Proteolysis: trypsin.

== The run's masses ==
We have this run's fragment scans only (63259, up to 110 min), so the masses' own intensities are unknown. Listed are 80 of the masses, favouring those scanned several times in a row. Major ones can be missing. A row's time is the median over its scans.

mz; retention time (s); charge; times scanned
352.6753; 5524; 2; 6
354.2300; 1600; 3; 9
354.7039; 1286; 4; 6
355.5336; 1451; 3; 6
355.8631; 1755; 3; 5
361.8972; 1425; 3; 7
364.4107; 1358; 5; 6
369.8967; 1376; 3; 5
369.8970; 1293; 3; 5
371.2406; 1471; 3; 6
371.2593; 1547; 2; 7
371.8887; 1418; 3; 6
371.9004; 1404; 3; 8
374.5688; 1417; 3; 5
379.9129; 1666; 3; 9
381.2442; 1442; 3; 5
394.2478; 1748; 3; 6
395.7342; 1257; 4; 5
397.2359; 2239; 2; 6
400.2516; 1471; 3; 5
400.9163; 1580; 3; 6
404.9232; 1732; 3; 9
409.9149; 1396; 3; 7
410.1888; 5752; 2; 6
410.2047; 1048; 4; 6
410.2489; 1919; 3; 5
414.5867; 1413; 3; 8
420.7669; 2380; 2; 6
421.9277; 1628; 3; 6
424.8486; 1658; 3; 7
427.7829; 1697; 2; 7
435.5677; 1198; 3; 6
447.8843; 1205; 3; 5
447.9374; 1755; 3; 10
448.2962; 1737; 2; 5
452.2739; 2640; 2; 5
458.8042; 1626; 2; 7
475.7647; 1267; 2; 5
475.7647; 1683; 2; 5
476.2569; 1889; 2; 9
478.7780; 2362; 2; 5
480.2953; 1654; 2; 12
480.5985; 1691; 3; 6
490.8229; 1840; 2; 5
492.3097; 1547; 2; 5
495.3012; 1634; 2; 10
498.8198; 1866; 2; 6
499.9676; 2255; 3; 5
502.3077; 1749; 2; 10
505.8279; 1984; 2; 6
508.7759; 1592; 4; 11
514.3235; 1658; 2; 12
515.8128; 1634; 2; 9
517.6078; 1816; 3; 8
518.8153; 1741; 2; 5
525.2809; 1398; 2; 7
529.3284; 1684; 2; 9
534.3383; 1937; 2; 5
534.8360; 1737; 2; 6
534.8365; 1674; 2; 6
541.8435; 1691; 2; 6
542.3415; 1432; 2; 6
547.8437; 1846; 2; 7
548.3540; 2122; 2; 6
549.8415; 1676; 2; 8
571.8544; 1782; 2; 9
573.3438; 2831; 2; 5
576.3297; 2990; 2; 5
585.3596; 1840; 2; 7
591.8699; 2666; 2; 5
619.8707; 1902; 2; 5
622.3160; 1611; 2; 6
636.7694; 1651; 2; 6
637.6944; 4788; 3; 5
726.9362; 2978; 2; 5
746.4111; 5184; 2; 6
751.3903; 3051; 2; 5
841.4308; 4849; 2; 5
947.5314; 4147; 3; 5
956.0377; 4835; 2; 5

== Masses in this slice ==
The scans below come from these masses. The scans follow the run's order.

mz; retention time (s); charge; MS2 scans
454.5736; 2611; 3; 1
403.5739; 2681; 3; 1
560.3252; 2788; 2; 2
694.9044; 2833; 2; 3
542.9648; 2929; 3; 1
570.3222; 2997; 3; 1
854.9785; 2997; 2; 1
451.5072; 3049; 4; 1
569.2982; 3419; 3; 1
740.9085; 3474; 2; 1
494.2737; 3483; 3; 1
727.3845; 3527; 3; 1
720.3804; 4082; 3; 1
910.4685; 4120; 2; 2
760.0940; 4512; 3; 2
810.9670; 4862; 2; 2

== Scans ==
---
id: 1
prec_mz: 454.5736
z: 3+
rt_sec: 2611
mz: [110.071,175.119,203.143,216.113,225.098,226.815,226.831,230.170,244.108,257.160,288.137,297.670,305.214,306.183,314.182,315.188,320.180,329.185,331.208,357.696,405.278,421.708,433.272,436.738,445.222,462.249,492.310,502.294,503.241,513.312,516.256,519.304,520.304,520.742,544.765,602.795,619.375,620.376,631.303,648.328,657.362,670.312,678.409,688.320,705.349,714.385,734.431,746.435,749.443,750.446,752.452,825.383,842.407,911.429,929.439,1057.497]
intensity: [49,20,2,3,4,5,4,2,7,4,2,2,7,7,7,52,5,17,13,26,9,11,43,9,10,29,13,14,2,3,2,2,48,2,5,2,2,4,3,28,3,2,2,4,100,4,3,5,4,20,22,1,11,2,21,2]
Labelled peaks: Imm-H (110.071) | y1+ (175.119) | int(GW-CO) (216.113) | int(SH) (225.098) | int(GW) (244.108) | y2-NH3+ (257.160) | int(MGV) (288.137) | intact tag (305.214) | y3-NH3+ (314.182) | b3-H2O++ (320.180) | b3++ (329.185) | y3+ (331.208) | b4++ (357.696) | a1+ (405.278) | y7++ (421.708) | b1+ (433.272) | y4-NH3+ (445.222) | y4+ (462.249) | a2+ (492.310) | b2-H2O+ (502.294) | b6++ (516.256) | b2+ (520.304) | b7++ (544.765) | y5-NH3+ (631.303) | y5+ (648.328) | b3+ (657.362) | y6-NH3+ (688.320) | y6+ (705.349) | b4+ (714.385) | y7-NH3+ (825.383) | y7+ (842.407) | y8-H2O+ (911.429) | y8+ (929.439)
Putative IDs: {"(tmtpro)-QSHGWMGVR": "almost certain"}

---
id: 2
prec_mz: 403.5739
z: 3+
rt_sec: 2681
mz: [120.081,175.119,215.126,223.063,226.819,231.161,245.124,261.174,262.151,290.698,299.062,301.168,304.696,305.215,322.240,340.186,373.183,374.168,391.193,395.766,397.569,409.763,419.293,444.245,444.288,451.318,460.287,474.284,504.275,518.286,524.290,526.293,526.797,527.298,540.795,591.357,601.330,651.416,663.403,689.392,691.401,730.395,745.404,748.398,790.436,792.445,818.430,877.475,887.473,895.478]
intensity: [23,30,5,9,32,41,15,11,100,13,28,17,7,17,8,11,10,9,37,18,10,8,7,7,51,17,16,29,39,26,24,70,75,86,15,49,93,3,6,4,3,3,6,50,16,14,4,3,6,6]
Labelled peaks: Imm-F (120.081) | y1+ (175.119) | b1++ (231.161) | y2-NH3+ (245.124) | y2+ (262.151) | y5++ (301.168) | b2++ (304.696) | intact tag (305.215) | int(PIE) (340.186) | y3-H2O+ (373.183) | y3-NH3+ (374.168) | y3+ (391.193) | parent-H2O+++ (397.569) | b4++ (409.763) | b5++ (474.284) | y4+ (504.275) | b2-NH3+ (591.357) | y5+ (601.330) | y6+ (748.398)
Putative IDs: {"(tmtpro)-RFPIESR": "almost certain"}

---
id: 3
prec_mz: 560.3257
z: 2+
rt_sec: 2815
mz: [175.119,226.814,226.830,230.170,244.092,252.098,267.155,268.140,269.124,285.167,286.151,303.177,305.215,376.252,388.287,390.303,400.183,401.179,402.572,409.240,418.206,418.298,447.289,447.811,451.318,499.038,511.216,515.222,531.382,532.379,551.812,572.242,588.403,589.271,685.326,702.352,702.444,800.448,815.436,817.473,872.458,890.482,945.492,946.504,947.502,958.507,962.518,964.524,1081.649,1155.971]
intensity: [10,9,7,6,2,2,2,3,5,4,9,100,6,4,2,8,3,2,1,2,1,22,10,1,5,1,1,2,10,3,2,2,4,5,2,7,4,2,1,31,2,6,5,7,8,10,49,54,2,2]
Labelled peaks: y1+ (175.119) | int(DQ) (244.092) | y2-H2O+ (285.167) | y2-NH3+ (286.151) | y2+ (303.177) | intact tag (305.215) | a1+ (390.303) | int(LGND) (400.183) | y3-NH3+ (401.179) | y3+ (418.206) | b1+ (418.298) | y4-NH3+ (515.222) | b2+ (531.382) | parent-NH3++ (551.812) | y5-NH3+ (572.242) | b3+ (588.403) | y5+ (589.271) | y6-NH3+ (685.326) | y6+ (702.352) | b4+ (702.444) | b5-NH3+ (800.448) | b5+ (817.473)
Putative IDs: {"(tmtpro)-LLGNDQR": "almost certain"}

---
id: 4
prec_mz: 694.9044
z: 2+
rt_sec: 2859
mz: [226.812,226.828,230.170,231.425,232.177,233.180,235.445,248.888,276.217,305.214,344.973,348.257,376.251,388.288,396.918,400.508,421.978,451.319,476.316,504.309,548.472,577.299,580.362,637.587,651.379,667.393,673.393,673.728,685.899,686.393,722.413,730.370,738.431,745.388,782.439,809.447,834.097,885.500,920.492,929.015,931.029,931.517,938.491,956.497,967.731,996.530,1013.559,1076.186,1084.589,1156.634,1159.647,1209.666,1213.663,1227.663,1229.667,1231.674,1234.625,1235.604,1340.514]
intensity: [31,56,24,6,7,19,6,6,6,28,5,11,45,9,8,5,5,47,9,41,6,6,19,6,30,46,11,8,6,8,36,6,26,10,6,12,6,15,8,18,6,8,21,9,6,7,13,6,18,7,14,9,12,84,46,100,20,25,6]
Labelled peaks: intact tag (305.214) | a1+ (348.257) | b1+ (376.251) | y1+ (451.319) | a2+ (476.316) | b2+ (504.309) | y2+ (580.362) | b3+ (651.379) | y3+ (667.393) | parent-H2O++ (685.899) | parent-NH3++ (686.393) | b4+ (722.413) | y4+ (738.431) | b5+ (809.447) | y5+ (885.500) | b6+ (938.491) | y6-NH3+ (996.530) | y6+ (1013.559)
Putative IDs: {"(tmtpro)-AQFASEK(tmtpro)": "almost certain"}

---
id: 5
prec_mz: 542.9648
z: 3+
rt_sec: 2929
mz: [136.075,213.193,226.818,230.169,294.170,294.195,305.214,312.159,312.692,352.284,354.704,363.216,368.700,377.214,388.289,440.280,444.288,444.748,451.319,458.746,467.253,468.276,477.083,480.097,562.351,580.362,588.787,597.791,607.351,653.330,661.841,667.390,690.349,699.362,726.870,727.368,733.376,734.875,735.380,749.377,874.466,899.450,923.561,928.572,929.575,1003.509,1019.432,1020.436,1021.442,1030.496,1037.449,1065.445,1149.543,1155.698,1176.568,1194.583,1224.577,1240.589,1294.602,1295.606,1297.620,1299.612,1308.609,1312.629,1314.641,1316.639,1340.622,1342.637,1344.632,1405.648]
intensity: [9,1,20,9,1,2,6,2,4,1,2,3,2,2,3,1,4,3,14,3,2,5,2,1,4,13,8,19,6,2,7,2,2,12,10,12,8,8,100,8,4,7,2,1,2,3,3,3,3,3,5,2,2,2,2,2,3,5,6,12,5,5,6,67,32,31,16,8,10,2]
Labelled peaks: Imm-Y (136.075) | intact tag (305.214) | b2++ (312.692) | b3-NH3++ (368.700) | b3++ (377.214) | a1+ (440.280) | y1+ (451.319) | b4++ (458.746) | b1+ (468.276) | y2-H2O+ (562.351) | y2+ (580.362) | b6++ (588.787) | b2-NH3+ (607.351) | y4+ (874.466) | b4-NH3+ (899.450) | y5+ (1003.509) | b5-NH3+ (1030.496) | b6+ (1176.568)
Putative IDs: {"(tmtpro)-YREYMEK(tmtpro)": "almost certain"}

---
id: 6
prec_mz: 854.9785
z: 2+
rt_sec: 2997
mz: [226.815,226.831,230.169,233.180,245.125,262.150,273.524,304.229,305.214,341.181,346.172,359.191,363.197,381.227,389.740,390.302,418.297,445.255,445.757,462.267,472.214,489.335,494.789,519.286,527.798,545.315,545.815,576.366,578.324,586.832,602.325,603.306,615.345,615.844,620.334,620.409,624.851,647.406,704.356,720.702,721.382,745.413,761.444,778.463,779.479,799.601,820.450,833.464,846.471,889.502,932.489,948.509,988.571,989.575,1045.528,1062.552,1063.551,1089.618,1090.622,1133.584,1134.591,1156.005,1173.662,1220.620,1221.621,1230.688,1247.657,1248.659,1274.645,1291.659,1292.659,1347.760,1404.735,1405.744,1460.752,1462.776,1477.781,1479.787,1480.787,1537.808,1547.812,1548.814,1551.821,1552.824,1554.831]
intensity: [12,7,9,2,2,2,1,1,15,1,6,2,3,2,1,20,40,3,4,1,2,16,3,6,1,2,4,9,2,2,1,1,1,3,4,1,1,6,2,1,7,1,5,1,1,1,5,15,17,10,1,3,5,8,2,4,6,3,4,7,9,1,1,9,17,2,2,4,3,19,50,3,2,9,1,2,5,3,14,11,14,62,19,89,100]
Labelled peaks: y2-NH3+ (245.125) | y2+ (262.150) | intact tag (305.214) | y3-NH3+ (346.172) | int(VTTG) (359.191) | y3+ (363.197) | a1+ (390.302) | b1+ (418.297) | y4+ (462.267) | b2+ (489.335) | y5+ (519.286) | b3+ (576.366) | y6-H2O+ (602.325) | y6-NH3+ (603.306) | y6+ (620.334) | b4+ (647.406) | y7-NH3+ (704.356) | y7+ (721.382) | b5+ (761.444) | y8+ (820.450) | parent-NH3++ (846.471) | b6+ (889.502) | y9+ (948.509) | b7+ (988.571) | y10-NH3+ (1045.528) | y10+ (1062.552) | b8+ (1089.618) | b8+ 13C (1090.622) | y11+ (1133.584) | y11+ 13C (1134.591) | y12+ (1220.620) | y13+ (1291.659)
Putative IDs: {"(tmtpro)-IASANQVTTGVTSR": "almost certain"}

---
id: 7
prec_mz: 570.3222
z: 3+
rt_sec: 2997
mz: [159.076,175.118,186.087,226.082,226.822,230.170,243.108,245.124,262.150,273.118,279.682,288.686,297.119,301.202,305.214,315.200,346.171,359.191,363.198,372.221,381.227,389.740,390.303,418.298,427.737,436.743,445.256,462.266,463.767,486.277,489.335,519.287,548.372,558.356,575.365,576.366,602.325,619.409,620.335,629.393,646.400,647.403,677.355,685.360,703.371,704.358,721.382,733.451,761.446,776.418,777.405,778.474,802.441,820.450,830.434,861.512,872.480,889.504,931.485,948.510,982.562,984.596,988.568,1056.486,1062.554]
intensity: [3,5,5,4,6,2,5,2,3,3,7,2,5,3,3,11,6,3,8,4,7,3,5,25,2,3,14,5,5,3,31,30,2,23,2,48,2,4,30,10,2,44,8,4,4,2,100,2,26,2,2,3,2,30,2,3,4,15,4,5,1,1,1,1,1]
Same neutral mass as scan 6, at another charge and at about the same time. The peaks in common include that scan's y3+, y4+, y5+, y6+, y7+, y8+, y9+ and y10+.
Labelled peaks: int(AS) (159.076) | y1+ (175.118) | int(AN) (186.087) | int(NQ) (243.108) | y2-NH3+ (245.124) | y2+ (262.150) | int(SAN) (273.118) | intact tag (305.214) | y3-NH3+ (346.171) | int(VTTG) (359.191) | y3+ (363.198) | a1+ (390.303) | b1+ (418.298) | y4+ (462.266) | b2+ (489.335) | y5+ (519.287) | a3+ (548.372) | b3-H2O+ (558.356) | b3+ (576.366) | y6-H2O+ (602.325) | a4+ (619.409) | y6+ (620.335) | b4-H2O+ (629.393) | b4+ (647.403) | y7-H2O+ (703.371) | y7-NH3+ (704.358) | y7+ (721.382) | a5+ (733.451) | b5+ (761.446) | y8-H2O+ (802.441) | y8+ (820.450) | a6+ (861.512) | b6-NH3+ (872.480) | b6+ (889.504) | y9-NH3+ (931.485) | y9+ (948.510) | b7+ (988.568) | y10+ (1062.554)
Putative IDs: {"(tmtpro)-IASANQVTTGVTSR": "almost certain"}

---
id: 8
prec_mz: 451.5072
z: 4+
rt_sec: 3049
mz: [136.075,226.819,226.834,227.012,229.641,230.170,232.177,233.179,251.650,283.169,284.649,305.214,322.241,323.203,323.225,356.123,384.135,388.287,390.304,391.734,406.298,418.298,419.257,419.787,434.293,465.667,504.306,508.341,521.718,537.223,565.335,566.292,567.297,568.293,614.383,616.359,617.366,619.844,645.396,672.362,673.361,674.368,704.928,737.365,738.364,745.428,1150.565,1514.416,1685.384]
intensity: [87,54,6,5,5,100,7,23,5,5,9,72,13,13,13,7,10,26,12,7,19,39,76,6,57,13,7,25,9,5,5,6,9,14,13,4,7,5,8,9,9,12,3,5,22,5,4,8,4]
Labelled peaks: intact tag (305.214) | y3++ (323.203) | a1+ (390.304) | y4++ (391.734) | b1+ (418.298) | y1-NH3+ (434.293) | y2+ (508.341) | b2+ (565.335) | b3-CH4SO+ (616.359) | y8++ (619.844) | y3+ (645.396)
Putative IDs: {"(tmtpro)-IM(ox)DDLIHHGK(tmtpro)": "almost certain"}

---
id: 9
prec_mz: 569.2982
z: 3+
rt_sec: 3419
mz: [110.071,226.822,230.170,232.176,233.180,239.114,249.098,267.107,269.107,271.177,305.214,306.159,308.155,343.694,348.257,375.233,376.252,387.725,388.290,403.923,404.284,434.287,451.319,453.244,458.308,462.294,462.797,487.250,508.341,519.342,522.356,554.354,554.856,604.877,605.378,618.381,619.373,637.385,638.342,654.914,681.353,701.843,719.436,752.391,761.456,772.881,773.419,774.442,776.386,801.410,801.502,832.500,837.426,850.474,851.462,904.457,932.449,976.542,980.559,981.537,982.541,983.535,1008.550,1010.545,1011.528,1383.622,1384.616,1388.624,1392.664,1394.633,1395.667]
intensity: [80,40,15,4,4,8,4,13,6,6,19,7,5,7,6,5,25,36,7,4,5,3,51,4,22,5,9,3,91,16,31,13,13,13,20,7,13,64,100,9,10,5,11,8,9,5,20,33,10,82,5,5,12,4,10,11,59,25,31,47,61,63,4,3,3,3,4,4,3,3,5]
Labelled peaks: Imm-H (110.071) | int(HE-CO) (239.114) | int(HE-H2O) (249.098) | int(HE) (267.107) | int(MH) (269.107) | intact tag (305.214) | a1+ (348.257) | b1+ (376.252) | y4++ (387.725) | y1+ (451.319) | y5++ (453.244) | y2+ (508.341) | y3-H2O+ (619.373) | y3+ (637.385) | b3+ (638.342) | a4+ (773.419) | y4+ (774.442) | b4+ (801.410) | a5+ (904.457) | b5+ (932.449)
Putative IDs: {"(tmtpro)-AFDYMHEGK(tmtpro)": "almost certain"}
Likely co-fragmented peptide: (tmtpro)-FNDAVIR/2 at m/z 569.83, with y4+ (458.308) | b3+ (681.353) | b4+ (752.391) | b5+ (851.462)

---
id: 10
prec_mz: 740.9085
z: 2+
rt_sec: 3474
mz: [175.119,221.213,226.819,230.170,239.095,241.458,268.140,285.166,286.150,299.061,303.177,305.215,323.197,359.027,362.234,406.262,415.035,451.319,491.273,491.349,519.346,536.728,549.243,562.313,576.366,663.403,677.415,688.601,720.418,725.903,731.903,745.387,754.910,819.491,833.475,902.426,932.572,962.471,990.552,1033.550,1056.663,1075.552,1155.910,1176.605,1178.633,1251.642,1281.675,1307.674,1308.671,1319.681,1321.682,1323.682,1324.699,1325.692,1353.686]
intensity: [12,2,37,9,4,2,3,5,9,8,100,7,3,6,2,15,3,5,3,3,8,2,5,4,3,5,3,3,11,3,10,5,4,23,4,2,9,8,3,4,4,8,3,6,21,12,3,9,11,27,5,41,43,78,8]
Labelled peaks: y1+ (175.119) | y2-H2O+ (285.166) | y2-NH3+ (286.150) | y2+ (303.177) | intact tag (305.215) | b1+ (406.262) | a2+ (491.349) | b2+ (519.346) | y4+ (549.243) | b3+ (576.366) | b4+ (663.403) | b5+ (720.418) | parent-H2O++ (731.903) | b6+ (819.491) | b7+ (932.572) | y9+ (962.471) | y10+ (1075.552) | b9+ (1178.633)
Putative IDs: {"(tmtpro)-TLGSGVIMDQR": "almost certain"}

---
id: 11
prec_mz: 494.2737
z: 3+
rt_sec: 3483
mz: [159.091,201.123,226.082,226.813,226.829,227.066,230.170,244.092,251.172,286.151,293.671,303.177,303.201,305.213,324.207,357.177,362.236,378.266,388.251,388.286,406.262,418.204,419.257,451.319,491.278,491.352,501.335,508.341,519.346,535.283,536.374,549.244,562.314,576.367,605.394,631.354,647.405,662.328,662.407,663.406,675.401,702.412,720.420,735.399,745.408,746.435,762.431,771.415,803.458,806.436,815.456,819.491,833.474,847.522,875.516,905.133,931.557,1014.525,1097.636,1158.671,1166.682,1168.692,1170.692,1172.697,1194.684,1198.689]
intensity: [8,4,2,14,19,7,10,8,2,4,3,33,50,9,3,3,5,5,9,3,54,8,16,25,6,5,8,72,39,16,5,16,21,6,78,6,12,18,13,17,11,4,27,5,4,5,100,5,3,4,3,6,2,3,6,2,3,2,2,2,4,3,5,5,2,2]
The same neutral mass as scan 10, in a different charge state and at about the same time. Shared peaks include scan 10's b1+, b2+, b3+, b5+, b6+, y2+ and y4+.
Labelled peaks: y2-NH3+ (286.151) | y2+ (303.177) | intact tag (305.213) | a1+ (378.266) | b1+ (406.262) | y3+ (418.204) | a2+ (491.352) | b2-H2O+ (501.335) | b2+ (519.346) | y4+ (549.244) | b3+ (576.367) | y5+ (662.328) | b5-H2O+ (702.412) | b5+ (720.420) | b6+ (819.491)
Putative IDs: {"(tmtpro)-TLGSGVIMDQR": "almost certain"}
Likely co-fragmented peptide: (tmtpro)-TIQDLPGK(tmtpro)/3 at m/z 493.97, with y1+ (451.319) | y2+ (508.341) | y3+ (605.394) | b3+ (647.405) | b4+ (762.431) | b5+ (875.516)

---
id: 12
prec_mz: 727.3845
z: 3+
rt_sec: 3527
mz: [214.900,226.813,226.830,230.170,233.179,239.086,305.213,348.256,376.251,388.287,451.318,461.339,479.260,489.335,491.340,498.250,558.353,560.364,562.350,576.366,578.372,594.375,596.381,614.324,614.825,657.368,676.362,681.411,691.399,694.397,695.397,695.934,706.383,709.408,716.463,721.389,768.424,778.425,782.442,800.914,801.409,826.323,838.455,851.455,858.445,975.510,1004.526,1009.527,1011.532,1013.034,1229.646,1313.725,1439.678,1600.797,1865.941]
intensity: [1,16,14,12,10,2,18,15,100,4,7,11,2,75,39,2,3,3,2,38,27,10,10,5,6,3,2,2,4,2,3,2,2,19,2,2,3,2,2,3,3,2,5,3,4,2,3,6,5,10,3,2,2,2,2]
Labelled peaks: no ion series assigned
Putative IDs: no peptide assigned

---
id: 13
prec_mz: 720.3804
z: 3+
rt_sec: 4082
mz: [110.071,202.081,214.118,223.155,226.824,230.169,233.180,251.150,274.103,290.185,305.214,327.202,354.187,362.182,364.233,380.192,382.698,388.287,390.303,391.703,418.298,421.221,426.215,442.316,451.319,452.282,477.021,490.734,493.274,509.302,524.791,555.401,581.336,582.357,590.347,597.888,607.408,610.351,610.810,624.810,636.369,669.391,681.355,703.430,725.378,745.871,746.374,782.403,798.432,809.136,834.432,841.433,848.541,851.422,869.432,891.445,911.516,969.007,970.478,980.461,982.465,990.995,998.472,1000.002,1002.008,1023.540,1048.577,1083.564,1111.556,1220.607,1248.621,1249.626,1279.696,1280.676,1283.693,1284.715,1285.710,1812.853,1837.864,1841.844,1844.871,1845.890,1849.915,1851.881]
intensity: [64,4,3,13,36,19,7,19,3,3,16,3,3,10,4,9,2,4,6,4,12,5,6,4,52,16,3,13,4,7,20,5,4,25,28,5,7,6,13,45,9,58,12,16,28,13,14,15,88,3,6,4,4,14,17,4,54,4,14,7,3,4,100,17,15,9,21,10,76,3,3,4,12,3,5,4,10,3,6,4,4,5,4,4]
Labelled peaks: Imm-H (110.071) | int(IH-CO) (223.155) | int(IH) (251.150) | int(GTD) (274.103) | intact tag (305.214) | int(EIH-H2O) (362.182) | int(IHL) (364.233) | int(EIH) (380.192) | y1+ (451.319) | b1+ (452.282) | int(EIHL) (493.274) | b2+ (509.302) | y6++ (524.791) | y7++ (581.336) | y2+ (582.357) | b3+ (610.351) | b9++ (624.810) | y3+ (669.391) | b10++ (681.355) | b4+ (725.378) | b11++ (745.871) | b11++ 13C (746.374) | b5+ (782.403) | y4+ (798.432) | a6+ (841.433) | b6-H2O+ (851.422) | b6+ (869.432) | y5+ (911.516) | a7+ (970.478) | b7-H2O+ (980.461) | b7+ (998.472) | y6+ (1048.577) | a8+ (1083.564) | b8+ (1111.556) | b9+ (1248.621) | b9+ 13C (1249.626)
Putative IDs: {"(tmtpro)-FGTDGSEIHLESMK(tmtpro)": "almost certain"}

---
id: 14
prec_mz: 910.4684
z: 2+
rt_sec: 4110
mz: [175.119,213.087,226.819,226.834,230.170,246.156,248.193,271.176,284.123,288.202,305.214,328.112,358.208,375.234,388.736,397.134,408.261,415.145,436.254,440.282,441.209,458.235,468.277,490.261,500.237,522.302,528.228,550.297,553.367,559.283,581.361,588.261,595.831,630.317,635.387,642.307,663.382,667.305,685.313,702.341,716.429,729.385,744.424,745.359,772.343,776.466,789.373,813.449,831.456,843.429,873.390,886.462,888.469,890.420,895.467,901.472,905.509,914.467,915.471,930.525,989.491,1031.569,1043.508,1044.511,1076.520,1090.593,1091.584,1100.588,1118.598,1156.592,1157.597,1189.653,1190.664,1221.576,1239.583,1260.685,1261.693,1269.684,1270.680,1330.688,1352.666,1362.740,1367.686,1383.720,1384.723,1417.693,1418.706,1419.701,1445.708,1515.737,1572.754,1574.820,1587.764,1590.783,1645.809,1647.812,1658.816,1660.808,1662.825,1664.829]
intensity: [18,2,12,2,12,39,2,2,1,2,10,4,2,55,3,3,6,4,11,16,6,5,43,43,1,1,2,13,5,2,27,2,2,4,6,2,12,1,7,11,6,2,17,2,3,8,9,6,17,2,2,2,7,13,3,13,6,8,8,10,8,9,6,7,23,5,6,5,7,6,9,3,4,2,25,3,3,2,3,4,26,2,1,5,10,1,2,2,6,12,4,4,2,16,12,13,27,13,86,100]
Labelled peaks: y1+ (175.119) | int(PD) (213.087) | y2-NH3+ (271.176) | y2+ (288.202) | intact tag (305.214) | int(PDD) (328.112) | y3-NH3+ (358.208) | y3+ (375.234) | int(SPDD) (415.145) | a1+ (440.282) | b1+ (468.277) | y4+ (490.261) | int(PDDSL) (528.228) | a2+ (553.367) | b2+ (581.361) | y5-NH3+ (588.261) | y6-NH3+ (685.313) | y6+ (702.341) | a3+ (716.429) | b3+ (744.424) | y7-NH3+ (772.343) | y7+ (789.373) | b4-H2O+ (813.449) | b4+ (831.456) | y8-NH3+ (873.390) | y8+ (890.420) | parent-H2O++ (901.472) | b5+ (930.525) | y9+ (989.491) | b6+ (1031.569) | y10+ (1076.520) | b7-H2O+ (1100.588) | b7+ (1118.598) | y11-H2O+ (1221.576) | y11+ (1239.583) | b9+ (1330.688) | y12+ (1352.666) | b10+ (1445.708)
Putative IDs: {"(tmtpro)-YLYSVTSPDDSLR": "almost certain"}
Likely co-fragmented peptide: (tmtpro)-MNIIEANVATPDAR/2 at m/z 909.99, with y2+ (246.156) | y4+ (458.235) | b2+ (550.297) | y5+ (559.283) | y6+ (630.317) | b3+ (663.382) | y7+ (729.385) | b4+ (776.466) | y8+ (843.429) | b5+ (905.509) | y9+ (914.467) | y10+ (1043.508) | b7+ (1090.593) | y11+ (1156.592) | b8+ (1189.653) | b9+ (1260.685) | y12+ (1269.684) | y13+ (1383.720)

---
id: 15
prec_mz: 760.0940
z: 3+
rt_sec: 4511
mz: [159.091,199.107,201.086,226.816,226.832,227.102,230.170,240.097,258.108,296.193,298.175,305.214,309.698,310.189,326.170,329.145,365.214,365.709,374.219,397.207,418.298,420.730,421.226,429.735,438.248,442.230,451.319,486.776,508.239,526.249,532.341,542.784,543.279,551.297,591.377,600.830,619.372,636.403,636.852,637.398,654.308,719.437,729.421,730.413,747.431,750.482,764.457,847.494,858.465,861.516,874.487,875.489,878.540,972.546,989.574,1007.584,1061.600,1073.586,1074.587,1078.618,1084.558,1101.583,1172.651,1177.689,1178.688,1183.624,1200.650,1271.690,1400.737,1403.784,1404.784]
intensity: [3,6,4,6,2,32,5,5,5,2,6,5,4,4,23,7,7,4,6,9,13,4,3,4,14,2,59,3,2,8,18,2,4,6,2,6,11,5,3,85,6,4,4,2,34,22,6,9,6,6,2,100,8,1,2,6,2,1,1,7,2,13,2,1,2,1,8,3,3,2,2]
Labelled peaks: Imm-W (159.091) | int(PE-CO) (199.107) | int(AE) (201.086) | int(PE) (227.102) | int(EQ-H2O) (240.097) | int(EQ) (258.108) | intact tag (305.214) | int(PEV) (326.170) | int(AEQ) (329.145) | int(PEVA) (397.207) | b1+ (418.298) | int(AEQL) (442.230) | y1+ (451.319) | int(PEVAE) (526.249) | b2+ (532.341) | a3+ (591.377) | b3+ (619.372) | y2+ (637.398) | int(PEVAEQ) (654.308) | a4+ (719.437) | b4-H2O+ (729.421) | b4+ (747.431) | y3+ (750.482) | a5+ (847.494) | b5-NH3+ (858.465) | y4-NH3+ (861.516) | b5+ (875.489) | y4+ (878.540) | b6+ (972.546) | y5-H2O+ (989.574) | y5+ (1007.584) | y6-NH3+ (1061.600) | a7+ (1073.586) | a7+ 13C (1074.587) | y6+ (1078.618) | b7-NH3+ (1084.558) | b7+ (1101.583) | a8+ (1172.651) | y7+ (1177.689) | y7+ 13C (1178.688) | b8-NH3+ (1183.624) | b8+ (1200.650) | b9+ (1271.690) | b10+ (1400.737) | y9+ (1403.784) | y9+ 13C (1404.784)
Putative IDs: {"(tmtpro)-LNSQQPEVAEQLWK(tmtpro)": "almost certain"}

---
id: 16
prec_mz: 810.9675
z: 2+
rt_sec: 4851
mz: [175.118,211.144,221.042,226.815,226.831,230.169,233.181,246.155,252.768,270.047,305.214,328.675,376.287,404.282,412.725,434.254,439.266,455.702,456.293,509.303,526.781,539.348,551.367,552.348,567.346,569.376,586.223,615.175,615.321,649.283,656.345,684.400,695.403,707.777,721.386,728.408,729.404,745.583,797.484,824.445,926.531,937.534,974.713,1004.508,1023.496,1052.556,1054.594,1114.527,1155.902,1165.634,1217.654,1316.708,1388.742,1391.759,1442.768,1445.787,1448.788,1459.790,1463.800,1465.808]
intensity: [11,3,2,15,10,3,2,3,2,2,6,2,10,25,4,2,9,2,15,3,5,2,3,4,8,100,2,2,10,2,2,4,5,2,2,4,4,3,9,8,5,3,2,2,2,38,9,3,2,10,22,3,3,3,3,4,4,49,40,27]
Labelled peaks: y1+ (175.118) | int(LP) (211.144) | y2+ (246.155) | intact tag (305.214) | a1+ (376.287) | b1+ (404.282) | y4-NH3+ (439.266) | y4+ (456.293) | a2+ (539.348) | y5-NH3+ (552.348) | b2+ (567.346) | y5+ (569.376) | y6+ (684.400) | b3+ (695.403) | y7+ (797.484) | b4+ (824.445) | y8+ (926.531) | b5+ (937.534) | b6+ (1052.556) | y9+ (1054.594) | b7+ (1165.634) | y10+ (1217.654)
Putative IDs: {"(tmtpro)-VYQELDLPLAR": "almost certain"}

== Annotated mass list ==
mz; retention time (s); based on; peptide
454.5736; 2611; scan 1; (tmtpro)-QSHGWMGVR
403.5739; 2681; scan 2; (tmtpro)-RFPIESR
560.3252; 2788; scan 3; (tmtpro)-LLGNDQR
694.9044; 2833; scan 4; (tmtpro)-AQFASEK(tmtpro)
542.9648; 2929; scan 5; (tmtpro)-YREYMEK(tmtpro)
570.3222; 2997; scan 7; (tmtpro)-IASANQVTTGVTSR
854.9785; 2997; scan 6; (tmtpro)-IASANQVTTGVTSR
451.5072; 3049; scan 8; (tmtpro)-IM(ox)DDLIHHGK(tmtpro)
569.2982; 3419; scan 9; (tmtpro)-AFDYMHEGK(tmtpro)
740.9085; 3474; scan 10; (tmtpro)-TLGSGVIMDQR
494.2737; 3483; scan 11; (tmtpro)-TLGSGVIMDQR
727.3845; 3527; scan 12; unknown
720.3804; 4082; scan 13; (tmtpro)-FGTDGSEIHLESMK(tmtpro)
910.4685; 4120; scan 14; (tmtpro)-YLYSVTSPDDSLR
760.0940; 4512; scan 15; (tmtpro)-LNSQQPEVAEQLWK(tmtpro)
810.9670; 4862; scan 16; (tmtpro)-VYQELDLPLAR